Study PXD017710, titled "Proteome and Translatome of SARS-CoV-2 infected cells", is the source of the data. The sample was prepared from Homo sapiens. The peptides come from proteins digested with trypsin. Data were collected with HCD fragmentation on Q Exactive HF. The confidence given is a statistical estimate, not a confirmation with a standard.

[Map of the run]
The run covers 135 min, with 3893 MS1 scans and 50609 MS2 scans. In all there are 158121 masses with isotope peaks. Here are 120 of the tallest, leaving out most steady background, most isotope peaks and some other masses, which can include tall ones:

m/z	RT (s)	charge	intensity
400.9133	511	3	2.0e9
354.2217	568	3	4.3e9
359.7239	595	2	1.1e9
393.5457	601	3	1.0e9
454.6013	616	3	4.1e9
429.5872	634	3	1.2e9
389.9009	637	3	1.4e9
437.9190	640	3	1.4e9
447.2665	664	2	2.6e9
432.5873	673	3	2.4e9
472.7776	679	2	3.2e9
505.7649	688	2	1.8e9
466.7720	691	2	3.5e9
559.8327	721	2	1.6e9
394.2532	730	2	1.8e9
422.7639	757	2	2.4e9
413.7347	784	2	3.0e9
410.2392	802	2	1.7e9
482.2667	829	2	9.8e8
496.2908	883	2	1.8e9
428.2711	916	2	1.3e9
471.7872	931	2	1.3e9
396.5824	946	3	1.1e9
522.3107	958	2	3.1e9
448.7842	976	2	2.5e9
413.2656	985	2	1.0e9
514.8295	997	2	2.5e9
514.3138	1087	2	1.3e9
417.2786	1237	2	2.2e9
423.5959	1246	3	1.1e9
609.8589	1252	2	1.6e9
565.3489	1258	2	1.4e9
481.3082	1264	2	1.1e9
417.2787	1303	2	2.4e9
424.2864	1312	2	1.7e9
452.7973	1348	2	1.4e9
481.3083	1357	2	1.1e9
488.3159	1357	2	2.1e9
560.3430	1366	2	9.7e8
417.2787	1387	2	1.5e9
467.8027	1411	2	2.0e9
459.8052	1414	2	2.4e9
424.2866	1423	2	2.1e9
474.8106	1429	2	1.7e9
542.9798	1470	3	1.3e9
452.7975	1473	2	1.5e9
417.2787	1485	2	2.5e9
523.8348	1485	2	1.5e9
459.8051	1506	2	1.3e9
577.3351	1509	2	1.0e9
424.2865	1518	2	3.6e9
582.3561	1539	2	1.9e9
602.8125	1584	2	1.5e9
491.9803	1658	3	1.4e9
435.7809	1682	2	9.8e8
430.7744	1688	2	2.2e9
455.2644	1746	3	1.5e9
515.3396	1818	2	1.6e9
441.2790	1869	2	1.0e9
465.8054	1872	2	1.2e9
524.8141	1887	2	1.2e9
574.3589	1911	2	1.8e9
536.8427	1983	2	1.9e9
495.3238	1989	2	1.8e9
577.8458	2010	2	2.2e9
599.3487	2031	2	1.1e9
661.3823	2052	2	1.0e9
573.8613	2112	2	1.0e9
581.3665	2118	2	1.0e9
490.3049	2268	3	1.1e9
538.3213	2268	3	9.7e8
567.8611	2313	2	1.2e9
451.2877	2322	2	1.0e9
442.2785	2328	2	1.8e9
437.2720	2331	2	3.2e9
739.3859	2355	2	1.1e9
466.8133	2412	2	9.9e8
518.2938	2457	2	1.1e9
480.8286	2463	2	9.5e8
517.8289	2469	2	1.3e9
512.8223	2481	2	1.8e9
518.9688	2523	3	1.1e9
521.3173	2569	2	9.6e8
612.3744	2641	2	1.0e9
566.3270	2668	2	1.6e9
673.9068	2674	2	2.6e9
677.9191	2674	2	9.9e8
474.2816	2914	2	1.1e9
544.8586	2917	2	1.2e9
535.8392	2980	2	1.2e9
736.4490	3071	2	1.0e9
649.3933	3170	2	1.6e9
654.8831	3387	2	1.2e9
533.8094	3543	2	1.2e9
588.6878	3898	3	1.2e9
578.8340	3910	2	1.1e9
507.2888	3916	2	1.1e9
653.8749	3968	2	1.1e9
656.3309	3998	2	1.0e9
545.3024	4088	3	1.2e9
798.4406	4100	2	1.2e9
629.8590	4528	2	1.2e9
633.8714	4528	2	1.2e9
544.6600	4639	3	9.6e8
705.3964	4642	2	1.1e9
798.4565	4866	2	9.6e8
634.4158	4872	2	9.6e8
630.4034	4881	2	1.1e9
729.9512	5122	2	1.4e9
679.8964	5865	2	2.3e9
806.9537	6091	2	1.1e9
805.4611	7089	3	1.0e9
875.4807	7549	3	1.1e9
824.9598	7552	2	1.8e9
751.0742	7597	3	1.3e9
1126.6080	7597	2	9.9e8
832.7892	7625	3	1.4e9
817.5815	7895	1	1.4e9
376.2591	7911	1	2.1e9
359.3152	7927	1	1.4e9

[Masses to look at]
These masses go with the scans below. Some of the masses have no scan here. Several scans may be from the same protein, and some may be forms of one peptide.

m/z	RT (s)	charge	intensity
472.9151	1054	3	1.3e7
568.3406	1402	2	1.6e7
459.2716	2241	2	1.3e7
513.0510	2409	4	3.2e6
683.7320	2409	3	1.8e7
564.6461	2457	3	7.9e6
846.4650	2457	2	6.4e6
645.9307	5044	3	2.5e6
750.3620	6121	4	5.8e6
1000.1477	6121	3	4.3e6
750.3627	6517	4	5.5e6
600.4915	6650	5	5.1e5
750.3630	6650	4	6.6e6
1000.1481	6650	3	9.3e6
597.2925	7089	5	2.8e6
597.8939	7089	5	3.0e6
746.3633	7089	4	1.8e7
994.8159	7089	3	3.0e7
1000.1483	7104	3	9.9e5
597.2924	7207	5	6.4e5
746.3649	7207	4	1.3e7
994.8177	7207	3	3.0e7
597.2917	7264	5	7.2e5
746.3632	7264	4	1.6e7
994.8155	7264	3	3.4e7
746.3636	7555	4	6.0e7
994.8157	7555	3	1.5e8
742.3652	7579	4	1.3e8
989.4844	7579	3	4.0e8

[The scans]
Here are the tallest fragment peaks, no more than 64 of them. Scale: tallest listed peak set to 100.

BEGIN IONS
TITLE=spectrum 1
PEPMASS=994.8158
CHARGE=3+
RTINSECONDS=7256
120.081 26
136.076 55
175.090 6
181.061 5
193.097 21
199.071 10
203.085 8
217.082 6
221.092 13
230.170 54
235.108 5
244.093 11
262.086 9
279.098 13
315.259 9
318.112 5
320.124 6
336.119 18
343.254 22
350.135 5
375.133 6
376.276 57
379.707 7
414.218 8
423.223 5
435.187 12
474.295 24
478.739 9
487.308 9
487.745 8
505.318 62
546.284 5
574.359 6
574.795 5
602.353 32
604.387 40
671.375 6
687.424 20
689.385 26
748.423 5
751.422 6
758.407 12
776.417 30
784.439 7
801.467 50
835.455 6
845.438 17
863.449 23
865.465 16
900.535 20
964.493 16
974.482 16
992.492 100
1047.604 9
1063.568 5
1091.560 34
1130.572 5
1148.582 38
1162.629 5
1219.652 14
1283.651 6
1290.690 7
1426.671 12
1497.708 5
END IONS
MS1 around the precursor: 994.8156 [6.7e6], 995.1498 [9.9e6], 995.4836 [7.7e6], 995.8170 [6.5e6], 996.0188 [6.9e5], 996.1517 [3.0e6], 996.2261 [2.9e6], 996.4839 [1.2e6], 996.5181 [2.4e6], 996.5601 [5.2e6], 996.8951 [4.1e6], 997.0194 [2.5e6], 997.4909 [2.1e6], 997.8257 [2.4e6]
Fragment matches: 376.276 y1 +K(+229.16) | 505.318 y2 +E | 604.387 y3 +V | 751.422 y4 +M(+15.99) | 865.465 y5 +N | 1283.651 y9 | 343.254 b1 +(+229.16)-I | 474.295 b2 +M | 602.353 b3 +Q | 689.385 b4 +S | 776.417 b5 +S | 863.449 b6 +S | 992.492 b7 +E | 1091.560 b8 +V | 1148.582 b9 +G | 1426.671 b11 +YD | 1497.708 b12 +A | 487.308 y2-18 | 687.424 y4-64 | 801.467 y5-64 | 900.535 y6-64 | 1047.604 y7-64 | 1162.629 y8-64 | 1219.652 y9-64 | 1290.690 y10-64 | 671.375 b4-18 | 758.407 b5-18 | 845.438 b6-18 | 974.482 b7-18 | 1130.572 b9-18 | 315.259 a1 | 574.359 a3 | 748.423 a5 | 835.455 a6 | 964.493 a7 | 1063.568 a8 | 175.090 AM-28 internal | 193.097 GY-28 internal | 199.071 SE-18 internal | 203.085 AM internal | 217.082 SE internal | 221.092 GY internal | 244.093 AGD internal | 262.086 NM(+15.99) internal | 279.098 YD internal | 318.112 DAM internal | 320.124 GDF internal | 336.119 GYD internal | 350.135 YDA internal | 375.133 MAGD internal | 435.187 VGYD internal | 120.081 imm(F) | 136.076 imm(Y) | 230.170 whole tag
Rank 1: (+229.16)-IMQSSSEVGYDAMAGDFVNM(+15.99)VEK(+229.16) (almost certain)
Source protein: 60 kDa heat shock protein, mitochondrial (HSPD1, P10809)

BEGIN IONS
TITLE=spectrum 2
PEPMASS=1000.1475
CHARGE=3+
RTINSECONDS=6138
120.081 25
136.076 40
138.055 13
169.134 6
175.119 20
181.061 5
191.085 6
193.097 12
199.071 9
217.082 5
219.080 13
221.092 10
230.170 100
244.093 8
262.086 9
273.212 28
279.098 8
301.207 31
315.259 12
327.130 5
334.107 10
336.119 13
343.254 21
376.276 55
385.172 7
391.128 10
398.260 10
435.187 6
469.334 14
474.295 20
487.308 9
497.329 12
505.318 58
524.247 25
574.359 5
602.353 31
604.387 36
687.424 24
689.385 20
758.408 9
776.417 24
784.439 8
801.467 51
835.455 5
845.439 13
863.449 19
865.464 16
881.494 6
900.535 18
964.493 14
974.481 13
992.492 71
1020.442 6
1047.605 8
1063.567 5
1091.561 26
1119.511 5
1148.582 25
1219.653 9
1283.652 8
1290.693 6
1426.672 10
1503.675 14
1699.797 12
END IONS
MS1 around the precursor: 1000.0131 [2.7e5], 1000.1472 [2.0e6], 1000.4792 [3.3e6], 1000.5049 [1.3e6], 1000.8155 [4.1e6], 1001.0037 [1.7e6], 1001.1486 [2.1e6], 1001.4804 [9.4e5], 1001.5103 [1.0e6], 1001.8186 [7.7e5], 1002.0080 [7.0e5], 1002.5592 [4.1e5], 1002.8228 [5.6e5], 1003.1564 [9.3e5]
Compared with scan 1, the neutral mass is about 16.00 Da heavier. The peaks in common include that scan's b8, b9, b11, y1, y2, y3, y5 and y9.
Fragment matches: 376.276 y1 +K(+229.16) | 505.318 y2 +E | 604.387 y3 +V | 865.464 y5 +NM(+15.99) | 1283.652 y9 | 343.254 b1 +(+229.16)-I | 474.295 b2 +M | 602.353 b3 +Q | 689.385 b4 +S | 776.417 b5 +S | 863.449 b6 +S | 992.492 b7 +E | 1091.561 b8 +V | 1148.582 b9 +G | 1426.672 b11 +YD | 487.308 y2-18 | 687.424 y4-64 | 801.467 y5-64 | 900.535 y6-64 | 1047.605 y7-64 | 1219.653 y9-64 | 758.408 b5-18 | 845.439 b6-18 | 974.481 b7-18 | 315.259 a1 | 574.359 a3 | 835.455 a6 | 964.493 a7 | 1063.567 a8 | 191.085 AM(+15.99)-28 internal | 193.097 GY-28 internal | 199.071 SE-18 internal | 217.082 SE internal | 219.080 AM(+15.99) internal | 221.092 GY internal | 244.093 AGD internal | 262.086 NM(+15.99) internal | 279.098 YD internal | 334.107 DAM(+15.99) internal | 336.119 GYD internal | 391.128 M(+15.99)AGD internal | 435.187 VGYD internal | 120.081 imm(F) | 136.076 imm(Y) | 230.170 whole tag
Rank 1: (+229.16)-IMQSSSEVGYDAM(+15.99)AGDFVNM(+15.99)VEK(+229.16) (almost certain)
Source protein: 60 kDa heat shock protein, mitochondrial (HSPD1, P10809)
Likely interfering peptide: (+229.16)-APVPTGEVYFADSFDR (2+, m/z 1000.50): 175.119 y1 | 398.260 b2 | 497.329 b3 | 524.247 y4 | 881.494 b7 | 1020.442 y8 | 1119.511 y9 | 1290.693 b10 | 1503.675 y13 | 1699.797 y15

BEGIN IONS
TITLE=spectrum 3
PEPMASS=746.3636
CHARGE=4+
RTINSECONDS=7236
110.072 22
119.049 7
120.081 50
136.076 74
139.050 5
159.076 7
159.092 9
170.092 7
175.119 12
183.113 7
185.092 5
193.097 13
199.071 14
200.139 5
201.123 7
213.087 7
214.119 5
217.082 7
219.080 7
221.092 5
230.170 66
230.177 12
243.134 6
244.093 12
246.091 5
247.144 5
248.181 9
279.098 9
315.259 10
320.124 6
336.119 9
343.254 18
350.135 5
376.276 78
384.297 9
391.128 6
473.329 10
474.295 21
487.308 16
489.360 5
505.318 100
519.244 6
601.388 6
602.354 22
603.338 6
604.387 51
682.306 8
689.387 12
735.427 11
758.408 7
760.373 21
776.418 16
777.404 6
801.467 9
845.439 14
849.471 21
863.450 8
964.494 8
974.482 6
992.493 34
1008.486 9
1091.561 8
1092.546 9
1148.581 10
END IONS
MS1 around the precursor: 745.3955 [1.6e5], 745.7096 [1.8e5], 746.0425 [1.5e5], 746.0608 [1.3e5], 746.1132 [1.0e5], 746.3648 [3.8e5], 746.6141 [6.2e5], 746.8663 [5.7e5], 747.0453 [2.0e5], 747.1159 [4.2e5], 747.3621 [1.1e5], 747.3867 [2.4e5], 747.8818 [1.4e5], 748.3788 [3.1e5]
Same neutral mass as scan 1, in a different charge state and at about the same time. A modification may sit on another residue here, which would move the fragments between the two sites. The peaks in common include that scan's b5, b6, b7, b8, b9, y1, y2 and y3.
Fragment matches: 376.276 y1 +K(+229.16) | 505.318 y2 +E | 604.387 y3 +V | 735.427 y4 +M | 849.471 y5 +N | 343.254 b1 +(+229.16)-I | 474.295 b2 +M | 602.354 b3 +Q | 689.387 b4 +S | 776.418 b5 +S | 863.450 b6 +S | 992.493 b7 +E | 1091.561 b8 +V | 1148.581 b9 +G | 487.308 y2-18 | 758.408 b5-18 | 845.439 b6-18 | 974.482 b7-18 | 315.259 a1 | 964.494 a7 | 193.097 GY-28 internal | 199.071 SE-18 internal | 214.119 VN internal | 217.082 SE internal | 219.080 AM(+15.99) internal | 221.092 GY internal | 244.093 AGD internal | 246.091 NM internal | 247.144 FV internal | 279.098 YD internal | 320.124 GDF internal | 336.119 GYD internal | 350.135 YDA internal | 391.128 M(+15.99)AGD internal | 120.081 imm(F) | 136.076 imm(Y) | 230.170 whole tag
Rank 1: (+229.16)-IMQSSSEVGYDAM(+15.99)AGDFVNMVEK(+229.16) (almost certain)
Source protein: 60 kDa heat shock protein, mitochondrial (HSPD1, P10809)

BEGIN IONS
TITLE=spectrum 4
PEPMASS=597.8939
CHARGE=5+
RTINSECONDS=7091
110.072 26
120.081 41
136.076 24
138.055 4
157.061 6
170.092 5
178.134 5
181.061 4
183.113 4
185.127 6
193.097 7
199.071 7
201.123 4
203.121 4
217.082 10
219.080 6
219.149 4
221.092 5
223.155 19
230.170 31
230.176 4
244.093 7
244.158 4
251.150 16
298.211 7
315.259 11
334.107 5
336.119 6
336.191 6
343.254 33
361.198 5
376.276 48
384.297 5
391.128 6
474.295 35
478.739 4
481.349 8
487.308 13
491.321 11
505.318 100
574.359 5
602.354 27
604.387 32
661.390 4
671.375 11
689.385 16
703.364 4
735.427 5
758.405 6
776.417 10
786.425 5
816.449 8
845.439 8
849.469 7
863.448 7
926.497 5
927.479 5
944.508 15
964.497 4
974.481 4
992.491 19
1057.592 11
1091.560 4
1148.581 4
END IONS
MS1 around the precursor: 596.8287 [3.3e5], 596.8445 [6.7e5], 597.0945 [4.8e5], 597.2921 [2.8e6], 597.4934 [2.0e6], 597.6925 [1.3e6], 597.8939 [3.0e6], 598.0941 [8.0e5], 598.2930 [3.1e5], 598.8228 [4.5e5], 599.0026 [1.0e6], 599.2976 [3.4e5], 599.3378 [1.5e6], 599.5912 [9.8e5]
Fragment matches: 376.276 y1 +K(+229.16) | 505.318 y2 +E | 604.387 y3 +V | 735.427 y4 +M | 849.469 y5 +N | 343.254 b1 +(+229.16)-I | 474.295 b2 +M | 602.354 b3 +Q | 689.385 b4 +S | 776.417 b5 +S | 863.448 b6 +S | 992.491 b7 +E | 1091.560 b8 +V | 1148.581 b9 +G | 487.308 y2-18 | 244.158 y2-18^2+ | 671.375 b4-18 | 758.405 b5-18 | 845.439 b6-18 | 974.481 b7-18 | 315.259 a1 | 574.359 a3 | 661.390 a4 | 964.497 a7 | 193.097 GY-28 internal | 199.071 SE-18 internal | 217.082 SE internal | 219.080 AM(+15.99) internal | 221.092 GY internal | 244.093 AGD internal | 334.107 DAM(+15.99) internal | 336.119 GYD internal | 391.128 M(+15.99)AGD internal | 120.081 imm(F) | 136.076 imm(Y) | 230.170 whole tag
Rank 1: (+229.16)-IMQSSSEVGYDAM(+15.99)AGDFVNMVEK(+229.16) selected as M+3 (almost certain)
Source protein: 60 kDa heat shock protein, mitochondrial (HSPD1, P10809)

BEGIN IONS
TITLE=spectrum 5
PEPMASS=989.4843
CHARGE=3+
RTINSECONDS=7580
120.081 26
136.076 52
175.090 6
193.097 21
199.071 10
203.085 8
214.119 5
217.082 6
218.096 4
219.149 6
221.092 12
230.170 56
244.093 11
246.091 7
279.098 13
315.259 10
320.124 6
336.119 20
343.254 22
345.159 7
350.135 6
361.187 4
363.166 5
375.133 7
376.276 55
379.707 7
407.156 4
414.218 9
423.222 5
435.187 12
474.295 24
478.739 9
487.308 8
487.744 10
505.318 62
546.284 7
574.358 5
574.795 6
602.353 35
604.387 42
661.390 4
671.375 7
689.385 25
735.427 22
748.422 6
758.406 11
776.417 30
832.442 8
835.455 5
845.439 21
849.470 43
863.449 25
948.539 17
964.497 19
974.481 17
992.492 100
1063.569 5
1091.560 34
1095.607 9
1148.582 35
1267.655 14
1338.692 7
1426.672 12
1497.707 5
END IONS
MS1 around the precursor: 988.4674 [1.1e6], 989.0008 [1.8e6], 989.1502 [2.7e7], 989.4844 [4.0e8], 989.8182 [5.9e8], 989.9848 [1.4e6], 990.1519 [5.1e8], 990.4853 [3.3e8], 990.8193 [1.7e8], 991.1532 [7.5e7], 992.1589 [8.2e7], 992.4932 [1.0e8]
Compared with scan 3, this peptide measures about 15.99 Da lighter. The peaks in common include that scan's b7, b8, b9, y1, y2, y3, y4 and y5.
Fragment matches: 376.276 y1 +K(+229.16) | 505.318 y2 +E | 604.387 y3 +V | 735.427 y4 +M | 849.470 y5 +N | 948.539 y6 +V | 1095.607 y7 +F | 1267.655 y9 +GD | 1338.692 y10 +A | 343.254 b1 +(+229.16)-I | 474.295 b2 +M | 602.353 b3 +Q | 689.385 b4 +S | 776.417 b5 +S | 863.449 b6 +S | 992.492 b7 +E | 1091.560 b8 +V | 1148.582 b9 +G | 1426.672 b11 +YD | 1497.707 b12 +A | 487.308 y2-18 | 832.442 y5-17 | 671.375 b4-18 | 758.406 b5-18 | 845.439 b6-18 | 974.481 b7-18 | 315.259 a1 | 574.358 a3 | 661.390 a4 | 748.422 a5 | 835.455 a6 | 964.497 a7 | 1063.569 a8 | 175.090 AM-28 internal | 193.097 GY-28 internal | 199.071 SE-18 internal | 203.085 AM internal | 214.119 VN internal | 217.082 SE internal | 218.096 NM-28 internal | 221.092 GY internal | 244.093 AGD internal | 246.091 NM internal | 279.098 YD internal | 320.124 GDF internal | 336.119 GYD internal | 345.159 VNM internal | 350.135 YDA internal | 361.187 FVN internal | 375.133 MAGD internal | 407.156 GYDA internal | 435.187 VGYD internal | 120.081 imm(F) | 136.076 imm(Y) | 230.170 whole tag
Rank 1: (+229.16)-IMQSSSEVGYDAMAGDFVNMVEK(+229.16) (almost certain)
Source protein: 60 kDa heat shock protein, mitochondrial (HSPD1, P10809)

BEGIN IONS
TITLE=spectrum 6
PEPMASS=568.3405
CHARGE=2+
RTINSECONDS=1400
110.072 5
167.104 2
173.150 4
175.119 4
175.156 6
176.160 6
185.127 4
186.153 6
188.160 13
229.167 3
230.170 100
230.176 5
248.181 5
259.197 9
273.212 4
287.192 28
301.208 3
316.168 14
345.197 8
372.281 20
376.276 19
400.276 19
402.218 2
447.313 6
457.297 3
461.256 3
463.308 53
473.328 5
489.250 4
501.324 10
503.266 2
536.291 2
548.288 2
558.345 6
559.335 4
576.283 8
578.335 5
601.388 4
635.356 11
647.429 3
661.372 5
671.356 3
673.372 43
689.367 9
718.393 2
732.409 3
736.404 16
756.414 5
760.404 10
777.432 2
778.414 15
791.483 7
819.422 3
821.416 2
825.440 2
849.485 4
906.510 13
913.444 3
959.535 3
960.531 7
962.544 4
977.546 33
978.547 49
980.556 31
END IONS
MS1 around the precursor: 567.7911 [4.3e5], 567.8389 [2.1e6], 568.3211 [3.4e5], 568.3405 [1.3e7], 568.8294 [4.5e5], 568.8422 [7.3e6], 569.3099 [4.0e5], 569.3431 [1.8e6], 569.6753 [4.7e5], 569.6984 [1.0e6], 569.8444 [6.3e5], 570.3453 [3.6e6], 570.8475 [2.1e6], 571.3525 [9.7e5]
Fragment matches: 376.276 y1 +K(+229.16) | 463.308 y2 +S | 578.335 y3 +D | 635.356 y4 +G | 736.404 y5 +T | 849.485 y6 +L | 287.192 b1 +(+229.16)-G | 400.276 b2 +L | 501.324 b3 +T | 558.345 b4 +G | 673.372 b5 +D | 760.404 b6 +S | 718.393 y5-18 | 259.197 a1 | 372.281 a2 | 473.328 a3 | 732.409 a6 | 559.335 prec-18^2+ | 230.170 whole tag
Rank 1: (+229.16)-GLTGDSK(+229.16) (almost certain)
Source protein: p21-activated protein kinase-interacting protein 1 (PAK1IP1, Q9NWT1)

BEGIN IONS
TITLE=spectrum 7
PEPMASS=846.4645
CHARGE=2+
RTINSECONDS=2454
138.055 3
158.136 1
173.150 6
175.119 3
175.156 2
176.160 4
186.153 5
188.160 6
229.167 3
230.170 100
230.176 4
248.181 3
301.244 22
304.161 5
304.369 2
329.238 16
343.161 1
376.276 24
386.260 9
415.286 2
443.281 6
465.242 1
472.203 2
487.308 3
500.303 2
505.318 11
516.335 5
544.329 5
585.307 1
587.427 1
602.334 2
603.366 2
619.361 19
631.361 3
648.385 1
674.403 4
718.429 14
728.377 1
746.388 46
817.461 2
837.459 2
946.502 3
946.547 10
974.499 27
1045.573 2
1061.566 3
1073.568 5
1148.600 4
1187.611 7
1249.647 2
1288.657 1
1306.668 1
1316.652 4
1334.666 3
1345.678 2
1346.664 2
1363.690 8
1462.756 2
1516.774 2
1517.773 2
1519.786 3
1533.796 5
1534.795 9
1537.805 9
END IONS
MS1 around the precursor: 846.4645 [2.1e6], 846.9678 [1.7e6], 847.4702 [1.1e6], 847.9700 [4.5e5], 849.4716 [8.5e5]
Fragment matches: 376.276 y1 +K(+229.16) | 505.318 y2 +E | 619.361 y3 +N | 718.429 y4 +V | 946.547 y6 +VE | 1061.566 y7 +D | 1148.600 y8 +S | 1249.647 y9 +T | 1306.668 y10 +G | 1363.690 y11 +G | 329.238 b1 +(+229.16)-V | 386.260 b2 +G | 443.281 b3 +G | 544.329 b4 +T | 631.361 b5 +S | 746.388 b6 +D | 974.499 b8 +VE | 1073.568 b9 +V | 1187.611 b10 +N | 1316.652 b11 +E | 487.308 y2-18 | 602.334 y3-17 | 1288.657 y10-18 | 1345.678 y11-18 | 1346.664 y11-17 | 728.377 b6-18 | 301.244 a1 | 415.286 a3 | 516.335 a4 | 603.366 a5 | 946.502 a8 | 1045.573 a9 | 837.459 prec-18^2+ | 343.161 EVN internal | 472.203 EVNE internal | 230.170 whole tag
Rank 1: (+229.16)-VGGTSDVEVNEK(+229.16) (almost certain)
Source protein: 60 kDa heat shock protein, mitochondrial (HSPD1, P10809)

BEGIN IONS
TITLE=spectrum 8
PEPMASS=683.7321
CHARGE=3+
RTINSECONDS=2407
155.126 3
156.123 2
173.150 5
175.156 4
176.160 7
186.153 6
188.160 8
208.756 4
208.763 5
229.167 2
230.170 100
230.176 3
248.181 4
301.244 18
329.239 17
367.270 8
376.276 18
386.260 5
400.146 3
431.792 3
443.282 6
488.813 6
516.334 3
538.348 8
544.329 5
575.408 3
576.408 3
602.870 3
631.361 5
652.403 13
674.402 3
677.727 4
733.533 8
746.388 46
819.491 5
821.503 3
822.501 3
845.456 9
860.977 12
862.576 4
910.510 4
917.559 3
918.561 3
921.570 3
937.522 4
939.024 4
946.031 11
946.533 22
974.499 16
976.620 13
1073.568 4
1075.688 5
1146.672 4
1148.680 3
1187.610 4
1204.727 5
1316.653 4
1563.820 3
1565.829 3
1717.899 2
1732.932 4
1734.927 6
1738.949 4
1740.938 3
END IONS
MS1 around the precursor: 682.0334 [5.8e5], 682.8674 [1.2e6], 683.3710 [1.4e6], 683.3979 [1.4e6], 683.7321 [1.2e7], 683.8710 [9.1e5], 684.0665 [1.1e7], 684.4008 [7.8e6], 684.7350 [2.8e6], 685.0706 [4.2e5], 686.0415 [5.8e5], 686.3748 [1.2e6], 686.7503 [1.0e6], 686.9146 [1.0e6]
Compared with scan 7, this peptide measures about 357.26 Da heavier. Recurring here: that scan's b4, b5, b6, b8, b9, b10, b11 and y1. Shifted by that mass: that scan's y2 to 862.576 (y3 here), y3 to 976.620 (y4 here), y4 to 1075.688 (y5 here).
Fragment matches: 376.276 y1 +K(+229.16) | 733.533 y2 +K(+229.16) | 367.270 y2^2+ | 862.576 y3 +E | 431.792 y3^2+ | 976.620 y4 +N | 488.813 y4^2+ | 1075.688 y5 +V | 538.348 y5^2+ | 1204.727 y6 +E | 602.870 y6^2+ | 652.403 y7^2+ +V | 860.977 y12^2+ | 329.239 b1 +(+229.16)-V | 386.260 b2 +G | 443.282 b3 +G | 544.329 b4 +T | 631.361 b5 +S | 746.388 b6 +D | 845.456 b7 +V | 974.499 b8 +E | 1073.568 b9 +V | 1187.610 b10 +N | 1316.653 b11 +E | 301.244 a1 | 516.334 a4 | 677.727 prec-18^3+ | 230.170 whole tag
Rank 1: (+229.16)-VGGTSDVEVNEK(+229.16)K(+229.16) (almost certain)
Source protein: 60 kDa heat shock protein, mitochondrial (HSPD1, P10809)

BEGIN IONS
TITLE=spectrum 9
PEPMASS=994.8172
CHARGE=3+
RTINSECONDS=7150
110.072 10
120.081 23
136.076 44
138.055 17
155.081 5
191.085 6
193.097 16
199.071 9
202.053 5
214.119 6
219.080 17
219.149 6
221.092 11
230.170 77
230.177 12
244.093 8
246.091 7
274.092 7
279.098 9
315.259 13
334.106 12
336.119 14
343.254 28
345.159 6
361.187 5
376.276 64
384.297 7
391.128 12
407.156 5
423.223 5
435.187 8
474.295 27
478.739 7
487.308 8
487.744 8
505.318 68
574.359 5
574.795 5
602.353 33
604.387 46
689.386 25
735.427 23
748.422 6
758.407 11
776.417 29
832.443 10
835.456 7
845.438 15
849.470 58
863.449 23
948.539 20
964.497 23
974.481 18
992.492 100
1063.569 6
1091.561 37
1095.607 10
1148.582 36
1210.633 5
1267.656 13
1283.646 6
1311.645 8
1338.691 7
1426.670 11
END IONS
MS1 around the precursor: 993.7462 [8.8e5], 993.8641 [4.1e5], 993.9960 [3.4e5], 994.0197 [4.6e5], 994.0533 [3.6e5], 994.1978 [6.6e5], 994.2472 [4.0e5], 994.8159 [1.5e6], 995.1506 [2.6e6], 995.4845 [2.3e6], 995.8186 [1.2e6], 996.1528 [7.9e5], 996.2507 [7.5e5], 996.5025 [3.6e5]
The same precursor as scan 1, but 2 min earlier. A modification may sit on another residue here, which would move the fragments between the two sites. Shared peaks include scan 1's b6, b7, b8, b9, b11, y1, y2 and y3.
Fragment matches: 376.276 y1 +K(+229.16) | 505.318 y2 +E | 604.387 y3 +V | 735.427 y4 +M | 849.470 y5 +N | 948.539 y6 +V | 1095.607 y7 +F | 1210.633 y8 +D | 1267.656 y9 +G | 1338.691 y10 +A | 343.254 b1 +(+229.16)-I | 474.295 b2 +M | 602.353 b3 +Q | 689.386 b4 +S | 776.417 b5 +S | 863.449 b6 +S | 992.492 b7 +E | 1091.561 b8 +V | 1148.582 b9 +G | 1311.645 b10 +Y | 1426.670 b11 +D | 487.308 y2-18 | 832.443 y5-17 | 758.407 b5-18 | 845.438 b6-18 | 974.481 b7-18 | 315.259 a1 | 574.359 a3 | 748.422 a5 | 835.456 a6 | 964.497 a7 | 1063.569 a8 | 1283.646 a10 | 191.085 AM(+15.99)-28 internal | 193.097 GY-28 internal | 214.119 VN internal | 219.080 AM(+15.99) internal | 221.092 GY internal | 244.093 AGD internal | 246.091 NM internal | 279.098 YD internal | 334.106 DAM(+15.99) internal | 336.119 GYD internal | 345.159 VNM internal | 361.187 FVN internal | 391.128 M(+15.99)AGD internal | 407.156 GYDA internal | 435.187 VGYD internal | 120.081 imm(F) | 136.076 imm(Y) | 230.170 whole tag
Rank 1: (+229.16)-IMQSSSEVGYDAM(+15.99)AGDFVNMVEK(+229.16) (almost certain)
Source protein: 60 kDa heat shock protein, mitochondrial (HSPD1, P10809)

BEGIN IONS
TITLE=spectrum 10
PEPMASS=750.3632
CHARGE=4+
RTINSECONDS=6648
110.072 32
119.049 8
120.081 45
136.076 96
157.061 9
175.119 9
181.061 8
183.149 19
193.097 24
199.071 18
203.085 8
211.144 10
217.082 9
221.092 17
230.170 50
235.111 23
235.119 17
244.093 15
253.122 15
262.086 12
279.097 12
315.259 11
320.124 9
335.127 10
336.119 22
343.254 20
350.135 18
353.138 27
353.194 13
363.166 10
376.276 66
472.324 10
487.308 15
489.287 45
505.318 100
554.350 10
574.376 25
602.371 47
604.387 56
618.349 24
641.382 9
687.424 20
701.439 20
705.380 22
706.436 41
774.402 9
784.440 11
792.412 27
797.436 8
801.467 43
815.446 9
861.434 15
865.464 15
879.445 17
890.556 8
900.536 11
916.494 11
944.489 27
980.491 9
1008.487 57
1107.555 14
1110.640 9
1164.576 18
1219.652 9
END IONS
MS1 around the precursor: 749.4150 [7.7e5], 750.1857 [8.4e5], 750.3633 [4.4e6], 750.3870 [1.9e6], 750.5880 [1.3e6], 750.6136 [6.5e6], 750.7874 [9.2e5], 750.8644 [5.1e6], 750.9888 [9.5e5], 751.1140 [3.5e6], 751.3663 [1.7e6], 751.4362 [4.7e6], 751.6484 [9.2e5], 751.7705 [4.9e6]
Same neutral mass as scan 2, in a different charge state, but 9 min later. A modification may sit on another residue here, which would move the fragments between the two sites. Shared peaks include scan 2's b1, y1, y2, y3 and y5.
Fragment matches: 376.276 y1 +K(+229.16) | 505.318 y2 +E | 604.387 y3 +V | 865.464 y5 +NM(+15.99) | 343.254 b1 +(+229.16)-I | 618.349 b3 +M(+15.99)Q | 705.380 b4 +S | 792.412 b5 +S | 879.445 b6 +S | 1008.487 b7 +E | 1107.555 b8 +V | 1164.576 b9 +G | 487.308 y2-18 | 687.424 y4-64 | 801.467 y5-64 | 900.536 y6-64 | 1219.652 y9-64 | 554.350 b3-64 | 641.382 b4-64 | 774.402 b5-18 | 815.446 b6-64 | 861.434 b6-18 | 944.489 b7-64 | 315.259 a1 | 980.491 a7 | 193.097 GY-28 internal | 199.071 SE-18 internal | 203.085 AM internal | 217.082 SE internal | 221.092 GY internal | 244.093 AGD internal | 262.086 NM(+15.99) internal | 279.097 YD internal | 320.124 GDF internal | 336.119 GYD internal | 350.135 YDA internal | 120.081 imm(F) | 136.076 imm(Y) | 230.170 whole tag
Rank 1: (+229.16)-IM(+15.99)QSSSEVGYDAMAGDFVNM(+15.99)VEK(+229.16) (almost certain)
Source protein: 60 kDa heat shock protein, mitochondrial (HSPD1, P10809)

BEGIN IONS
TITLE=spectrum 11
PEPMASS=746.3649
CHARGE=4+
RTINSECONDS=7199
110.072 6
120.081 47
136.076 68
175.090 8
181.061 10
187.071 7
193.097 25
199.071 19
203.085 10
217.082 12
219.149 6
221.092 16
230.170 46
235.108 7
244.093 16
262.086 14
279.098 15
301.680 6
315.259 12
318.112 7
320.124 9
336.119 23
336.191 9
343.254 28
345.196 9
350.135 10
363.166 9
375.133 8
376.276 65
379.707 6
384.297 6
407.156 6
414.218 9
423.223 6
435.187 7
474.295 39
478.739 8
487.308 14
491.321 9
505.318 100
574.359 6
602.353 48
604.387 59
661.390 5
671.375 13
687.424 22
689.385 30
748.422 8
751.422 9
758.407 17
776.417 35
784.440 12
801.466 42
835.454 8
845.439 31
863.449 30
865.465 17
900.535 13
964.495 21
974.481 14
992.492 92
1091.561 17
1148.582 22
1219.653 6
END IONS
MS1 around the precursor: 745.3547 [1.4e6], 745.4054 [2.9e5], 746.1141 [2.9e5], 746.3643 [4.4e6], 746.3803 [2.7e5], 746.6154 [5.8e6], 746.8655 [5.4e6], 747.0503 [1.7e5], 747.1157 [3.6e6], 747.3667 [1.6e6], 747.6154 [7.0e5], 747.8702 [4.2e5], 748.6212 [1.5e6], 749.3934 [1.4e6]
Same neutral mass as scan 9, at another charge. A modification may sit on another residue here, which would move the fragments between the two sites. Recurring here: scan 9's b5, b6, b7, b8, b9, y1, y2 and y3.
Fragment matches: 376.276 y1 +K(+229.16) | 505.318 y2 +E | 604.387 y3 +V | 751.422 y4 +M(+15.99) | 865.465 y5 +N | 343.254 b1 +(+229.16)-I | 474.295 b2 +M | 602.353 b3 +Q | 689.385 b4 +S | 776.417 b5 +S | 863.449 b6 +S | 992.492 b7 +E | 1091.561 b8 +V | 1148.582 b9 +G | 487.308 y2-18 | 687.424 y4-64 | 801.466 y5-64 | 900.535 y6-64 | 1219.653 y9-64 | 671.375 b4-18 | 758.407 b5-18 | 845.439 b6-18 | 974.481 b7-18 | 315.259 a1 | 574.359 a3 | 661.390 a4 | 748.422 a5 | 835.454 a6 | 964.495 a7 | 175.090 AM-28 internal | 187.071 DA internal | 193.097 GY-28 internal | 199.071 SE-18 internal | 203.085 AM internal | 217.082 SE internal | 221.092 GY internal | 244.093 AGD internal | 262.086 NM(+15.99) internal | 279.098 YD internal | 318.112 DAM internal | 320.124 GDF internal | 336.119 GYD internal | 350.135 YDA internal | 375.133 MAGD internal | 407.156 GYDA internal | 435.187 VGYD internal | 120.081 imm(F) | 136.076 imm(Y) | 230.170 whole tag
Rank 1: (+229.16)-IMQSSSEVGYDAMAGDFVNM(+15.99)VEK(+229.16) (almost certain)
Source protein: 60 kDa heat shock protein, mitochondrial (HSPD1, P10809)

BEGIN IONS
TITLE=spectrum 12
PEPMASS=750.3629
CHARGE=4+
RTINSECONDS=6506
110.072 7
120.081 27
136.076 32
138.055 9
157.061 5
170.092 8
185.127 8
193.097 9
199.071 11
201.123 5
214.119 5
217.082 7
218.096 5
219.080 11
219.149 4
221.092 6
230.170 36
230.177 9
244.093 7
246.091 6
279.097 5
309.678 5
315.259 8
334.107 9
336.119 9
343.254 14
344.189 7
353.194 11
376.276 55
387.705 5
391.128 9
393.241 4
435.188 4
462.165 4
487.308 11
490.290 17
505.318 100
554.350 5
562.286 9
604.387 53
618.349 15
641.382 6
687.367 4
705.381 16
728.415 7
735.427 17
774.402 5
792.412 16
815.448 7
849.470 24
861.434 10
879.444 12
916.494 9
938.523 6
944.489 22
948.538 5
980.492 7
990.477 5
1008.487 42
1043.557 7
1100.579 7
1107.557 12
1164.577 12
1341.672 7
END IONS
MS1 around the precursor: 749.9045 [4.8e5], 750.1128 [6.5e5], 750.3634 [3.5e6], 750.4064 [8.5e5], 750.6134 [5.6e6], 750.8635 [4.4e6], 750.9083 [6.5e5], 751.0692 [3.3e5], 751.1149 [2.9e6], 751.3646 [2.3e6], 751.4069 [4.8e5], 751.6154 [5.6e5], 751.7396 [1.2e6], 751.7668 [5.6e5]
Same precursor as scan 10, but 2 min earlier. A modification may sit on another residue here, which would move the fragments between the two sites. The peaks in common include that scan's b5, b6, b7, b8, b9, y1, y2 and y3.
Fragment matches: 376.276 y1 +K(+229.16) | 505.318 y2 +E | 604.387 y3 +V | 735.427 y4 +M | 849.470 y5 +N | 948.538 y6 +V | 343.254 b1 +(+229.16)-I | 490.290 b2 +M(+15.99) | 618.349 b3 +Q | 705.381 b4 +S | 792.412 b5 +S | 879.444 b6 +S | 1008.487 b7 +E | 1107.557 b8 +V | 1164.577 b9 +G | 487.308 y2-18 | 554.350 b3-64 | 641.382 b4-64 | 687.367 b4-18 | 728.415 b5-64 | 774.402 b5-18 | 815.448 b6-64 | 861.434 b6-18 | 944.489 b7-64 | 990.477 b7-18 | 1043.557 b8-64 | 1100.579 b9-64 | 315.259 a1 | 980.492 a7 | 193.097 GY-28 internal | 199.071 SE-18 internal | 214.119 VN internal | 217.082 SE internal | 218.096 NM-28 internal | 219.080 AM(+15.99) internal | 221.092 GY internal | 244.093 AGD internal | 246.091 NM internal | 279.097 YD internal | 334.107 DAM(+15.99) internal | 336.119 GYD internal | 391.128 M(+15.99)AGD internal | 435.188 VGYD internal | 120.081 imm(F) | 136.076 imm(Y) | 230.170 whole tag
Rank 1: (+229.16)-IM(+15.99)QSSSEVGYDAM(+15.99)AGDFVNMVEK(+229.16) (almost certain)
Source protein: 60 kDa heat shock protein, mitochondrial (HSPD1, P10809)

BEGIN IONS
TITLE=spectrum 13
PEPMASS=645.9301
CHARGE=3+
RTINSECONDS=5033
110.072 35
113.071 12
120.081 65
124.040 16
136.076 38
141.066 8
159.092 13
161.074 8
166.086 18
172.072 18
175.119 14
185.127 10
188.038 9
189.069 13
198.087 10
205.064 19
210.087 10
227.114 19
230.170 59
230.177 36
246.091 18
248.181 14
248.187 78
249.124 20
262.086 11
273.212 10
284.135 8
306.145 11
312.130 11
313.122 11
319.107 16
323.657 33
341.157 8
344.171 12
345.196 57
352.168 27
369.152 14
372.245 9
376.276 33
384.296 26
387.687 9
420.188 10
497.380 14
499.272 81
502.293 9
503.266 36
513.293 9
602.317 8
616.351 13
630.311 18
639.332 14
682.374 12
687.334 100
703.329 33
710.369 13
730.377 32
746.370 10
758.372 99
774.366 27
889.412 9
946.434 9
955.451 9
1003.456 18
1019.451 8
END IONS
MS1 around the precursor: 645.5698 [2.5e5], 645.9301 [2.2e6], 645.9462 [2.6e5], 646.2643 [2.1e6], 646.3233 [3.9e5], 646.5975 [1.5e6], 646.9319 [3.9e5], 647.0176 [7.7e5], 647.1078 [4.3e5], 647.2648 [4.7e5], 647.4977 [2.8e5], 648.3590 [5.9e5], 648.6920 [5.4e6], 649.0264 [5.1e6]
Fragment matches: 166.086 y1 +F | 313.122 y2 +M(+15.99) | 345.196 b1 +(+229.16)-D | 499.272 b3 +PG | 630.311 b4 +M | 687.334 b5 +G | 758.372 b6 +A | 889.412 b7 +M | 946.434 b8 +G | 1003.456 b9 +G | 249.124 y2-64 | 306.145 y3-64 | 420.188 y5-64 | 602.317 a4 | 730.377 a6 | 172.072 GGG internal | 246.091 GMG internal | 262.086 GGM(+15.99) internal | 319.107 GGM(+15.99)G internal | 120.081 imm(F) | 230.170 whole tag
Rank 1: (+229.16)-DPGMGAMGGM(+15.99)GGGMGGGM(+15.99)F (about even); (+229.16)-DPGMGAMGGMGGGM(+15.99)GGGM(+15.99)F (about even); (+229.16)-DPGMGAMGGM(+15.99)GGGM(+15.99)GGGMF (less likely)
The fragments leave the site open.
Source protein: 60 kDa heat shock protein, mitochondrial (HSPD1, P10809)

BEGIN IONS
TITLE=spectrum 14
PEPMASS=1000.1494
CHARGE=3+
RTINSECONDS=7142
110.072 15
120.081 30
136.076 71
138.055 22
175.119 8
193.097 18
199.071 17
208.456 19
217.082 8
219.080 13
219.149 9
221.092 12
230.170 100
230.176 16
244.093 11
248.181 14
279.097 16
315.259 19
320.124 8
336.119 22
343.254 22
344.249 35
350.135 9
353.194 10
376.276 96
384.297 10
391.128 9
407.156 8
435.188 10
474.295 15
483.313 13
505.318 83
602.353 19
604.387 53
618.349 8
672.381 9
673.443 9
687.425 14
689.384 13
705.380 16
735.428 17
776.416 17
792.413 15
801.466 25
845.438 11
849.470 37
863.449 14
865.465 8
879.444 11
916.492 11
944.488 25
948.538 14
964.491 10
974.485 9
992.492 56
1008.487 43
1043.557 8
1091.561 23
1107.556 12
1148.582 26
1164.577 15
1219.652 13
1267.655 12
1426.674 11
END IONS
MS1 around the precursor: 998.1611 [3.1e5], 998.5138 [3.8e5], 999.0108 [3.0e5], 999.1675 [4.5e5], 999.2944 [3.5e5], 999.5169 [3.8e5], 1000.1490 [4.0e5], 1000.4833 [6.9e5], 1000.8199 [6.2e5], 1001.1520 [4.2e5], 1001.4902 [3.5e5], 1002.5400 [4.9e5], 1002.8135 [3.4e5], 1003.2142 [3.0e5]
Same neutral mass as scan 10, in a different charge state, but 8 min later. A modification may sit on another residue here, which would move the fragments between the two sites. The peaks in common include that scan's b5, b6, b7, b8, b9, y1, y2 and y3.
Fragment matches: 376.276 y1 +K(+229.16) | 505.318 y2 +E | 604.387 y3 +V | 735.428 y4 +M | 849.470 y5 +N | 948.538 y6 +V | 1267.655 y9 +GDF | 343.254 b1 +(+229.16)-I | 618.349 b3 +M(+15.99)Q | 705.380 b4 +S | 792.413 b5 +S | 879.444 b6 +S | 1008.487 b7 +E | 1107.556 b8 +V | 1164.577 b9 +G | 944.488 b7-64 | 1043.557 b8-64 | 315.259 a1 | 193.097 GY-28 internal | 199.071 SE-18 internal | 217.082 SE internal | 219.080 AM(+15.99) internal | 221.092 GY internal | 244.093 AGD internal | 279.097 YD internal | 320.124 GDF internal | 336.119 GYD internal | 350.135 YDA internal | 391.128 M(+15.99)AGD internal | 407.156 GYDA internal | 435.188 VGYD internal | 120.081 imm(F) | 136.076 imm(Y) | 230.170 whole tag
Rank 1: (+229.16)-IM(+15.99)QSSSEVGYDAM(+15.99)AGDFVNMVEK(+229.16) (more likely than not); (+229.16)-IMQSSSEVGYDAM(+15.99)AGDFVNM(+15.99)VEK(+229.16) (less likely)
The fragments leave the site open.
Source protein: 60 kDa heat shock protein, mitochondrial (HSPD1, P10809)

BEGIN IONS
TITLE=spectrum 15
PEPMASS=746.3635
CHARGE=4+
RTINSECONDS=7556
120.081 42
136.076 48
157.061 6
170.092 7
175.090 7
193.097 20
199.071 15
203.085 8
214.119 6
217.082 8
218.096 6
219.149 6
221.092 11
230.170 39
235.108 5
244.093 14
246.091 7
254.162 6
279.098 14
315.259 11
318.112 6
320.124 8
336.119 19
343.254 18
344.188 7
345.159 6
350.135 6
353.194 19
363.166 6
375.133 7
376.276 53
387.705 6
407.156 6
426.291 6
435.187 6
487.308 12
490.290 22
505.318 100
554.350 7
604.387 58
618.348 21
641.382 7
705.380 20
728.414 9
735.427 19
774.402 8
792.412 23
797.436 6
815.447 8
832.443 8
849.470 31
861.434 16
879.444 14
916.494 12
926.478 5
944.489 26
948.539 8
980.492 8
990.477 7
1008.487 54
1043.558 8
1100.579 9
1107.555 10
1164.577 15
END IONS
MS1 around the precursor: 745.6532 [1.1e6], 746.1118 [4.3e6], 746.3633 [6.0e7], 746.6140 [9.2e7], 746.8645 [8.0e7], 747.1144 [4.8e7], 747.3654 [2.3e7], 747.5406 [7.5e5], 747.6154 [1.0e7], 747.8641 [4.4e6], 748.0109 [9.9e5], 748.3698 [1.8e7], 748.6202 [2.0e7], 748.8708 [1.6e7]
Same precursor as scan 3, but 5 min later. A modification may sit on another residue here, which would move the fragments between the two sites. The peaks in common include scan 3's b1, y1, y2, y3, y4 and y5.
Fragment matches: 376.276 y1 +K(+229.16) | 505.318 y2 +E | 604.387 y3 +V | 735.427 y4 +M | 849.470 y5 +N | 948.539 y6 +V | 343.254 b1 +(+229.16)-I | 490.290 b2 +M(+15.99) | 618.348 b3 +Q | 705.380 b4 +S | 792.412 b5 +S | 879.444 b6 +S | 1008.487 b7 +E | 1107.555 b8 +V | 1164.577 b9 +G | 487.308 y2-18 | 832.443 y5-17 | 426.291 b2-64 | 554.350 b3-64 | 641.382 b4-64 | 728.414 b5-64 | 774.402 b5-18 | 815.447 b6-64 | 861.434 b6-18 | 944.489 b7-64 | 990.477 b7-18 | 1043.558 b8-64 | 1100.579 b9-64 | 315.259 a1 | 980.492 a7 | 175.090 AM-28 internal | 193.097 GY-28 internal | 199.071 SE-18 internal | 203.085 AM internal | 214.119 VN internal | 217.082 SE internal | 218.096 NM-28 internal | 221.092 GY internal | 244.093 AGD internal | 246.091 NM internal | 279.098 YD internal | 318.112 DAM internal | 320.124 GDF internal | 336.119 GYD internal | 345.159 VNM internal | 350.135 YDA internal | 375.133 MAGD internal | 407.156 GYDA internal | 435.187 VGYD internal | 120.081 imm(F) | 136.076 imm(Y) | 230.170 whole tag
Rank 1: (+229.16)-IM(+15.99)QSSSEVGYDAMAGDFVNMVEK(+229.16) (almost certain)
Source protein: 60 kDa heat shock protein, mitochondrial (HSPD1, P10809)

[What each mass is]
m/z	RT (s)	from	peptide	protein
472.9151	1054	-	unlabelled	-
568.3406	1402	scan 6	(+229.16)-GLTGDSK(+229.16)	PAK1IP1
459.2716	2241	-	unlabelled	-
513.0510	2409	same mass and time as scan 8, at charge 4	(+229.16)-VGGTSDVEVNEK(+229.16)K(+229.16)	HSPD1
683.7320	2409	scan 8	(+229.16)-VGGTSDVEVNEK(+229.16)K(+229.16)	HSPD1
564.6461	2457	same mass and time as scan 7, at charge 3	(+229.16)-VGGTSDVEVNEK(+229.16)	HSPD1
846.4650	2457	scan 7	(+229.16)-VGGTSDVEVNEK(+229.16)	HSPD1
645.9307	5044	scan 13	(+229.16)-DPGMGAMGGM(+15.99)GGGMGGGM(+15.99)F (site uncertain)	HSPD1
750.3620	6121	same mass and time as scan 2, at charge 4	(+229.16)-IMQSSSEVGYDAM(+15.99)AGDFVNM(+15.99)VEK(+229.16)	HSPD1
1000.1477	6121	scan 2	(+229.16)-IMQSSSEVGYDAM(+15.99)AGDFVNM(+15.99)VEK(+229.16)	HSPD1
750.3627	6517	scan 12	(+229.16)-IM(+15.99)QSSSEVGYDAM(+15.99)AGDFVNMVEK(+229.16)	HSPD1
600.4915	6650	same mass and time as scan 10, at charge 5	(+229.16)-IM(+15.99)QSSSEVGYDAMAGDFVNM(+15.99)VEK(+229.16)	HSPD1
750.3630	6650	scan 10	(+229.16)-IM(+15.99)QSSSEVGYDAMAGDFVNM(+15.99)VEK(+229.16)	HSPD1
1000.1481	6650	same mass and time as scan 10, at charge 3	(+229.16)-IM(+15.99)QSSSEVGYDAMAGDFVNM(+15.99)VEK(+229.16)	HSPD1
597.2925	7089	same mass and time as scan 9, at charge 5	(+229.16)-IMQSSSEVGYDAM(+15.99)AGDFVNMVEK(+229.16)	HSPD1
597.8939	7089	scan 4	(+229.16)-IMQSSSEVGYDAM(+15.99)AGDFVNMVEK(+229.16) selected as M+3	HSPD1
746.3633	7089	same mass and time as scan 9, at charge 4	(+229.16)-IMQSSSEVGYDAM(+15.99)AGDFVNMVEK(+229.16)	HSPD1
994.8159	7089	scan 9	(+229.16)-IMQSSSEVGYDAM(+15.99)AGDFVNMVEK(+229.16)	HSPD1
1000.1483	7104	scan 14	(+229.16)-IM(+15.99)QSSSEVGYDAM(+15.99)AGDFVNMVEK(+229.16) (site uncertain)	HSPD1
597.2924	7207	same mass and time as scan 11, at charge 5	(+229.16)-IMQSSSEVGYDAMAGDFVNM(+15.99)VEK(+229.16)	HSPD1
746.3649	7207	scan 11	(+229.16)-IMQSSSEVGYDAMAGDFVNM(+15.99)VEK(+229.16)	HSPD1
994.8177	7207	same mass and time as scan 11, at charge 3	(+229.16)-IMQSSSEVGYDAMAGDFVNM(+15.99)VEK(+229.16)	HSPD1
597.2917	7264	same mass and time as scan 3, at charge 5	(+229.16)-IMQSSSEVGYDAM(+15.99)AGDFVNMVEK(+229.16)	HSPD1
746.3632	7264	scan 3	(+229.16)-IMQSSSEVGYDAM(+15.99)AGDFVNMVEK(+229.16)	HSPD1
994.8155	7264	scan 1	(+229.16)-IMQSSSEVGYDAMAGDFVNM(+15.99)VEK(+229.16)	HSPD1
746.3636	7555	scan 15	(+229.16)-IM(+15.99)QSSSEVGYDAMAGDFVNMVEK(+229.16)	HSPD1
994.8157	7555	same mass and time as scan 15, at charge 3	(+229.16)-IM(+15.99)QSSSEVGYDAMAGDFVNMVEK(+229.16)	HSPD1
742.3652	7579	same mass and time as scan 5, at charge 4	(+229.16)-IMQSSSEVGYDAMAGDFVNMVEK(+229.16)	HSPD1
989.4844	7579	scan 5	(+229.16)-IMQSSSEVGYDAMAGDFVNMVEK(+229.16)	HSPD1

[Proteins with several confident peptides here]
- Scans 1, 2, 3, 4, 5, 7, 8, 9, 10, 11, 12, 13, 14 and 15: 4 peptides of 60 kDa heat shock protein, mitochondrial (HSPD1, P10809). These scans cover residues 406-418, 494-516 and 555-573 of its 573 residues.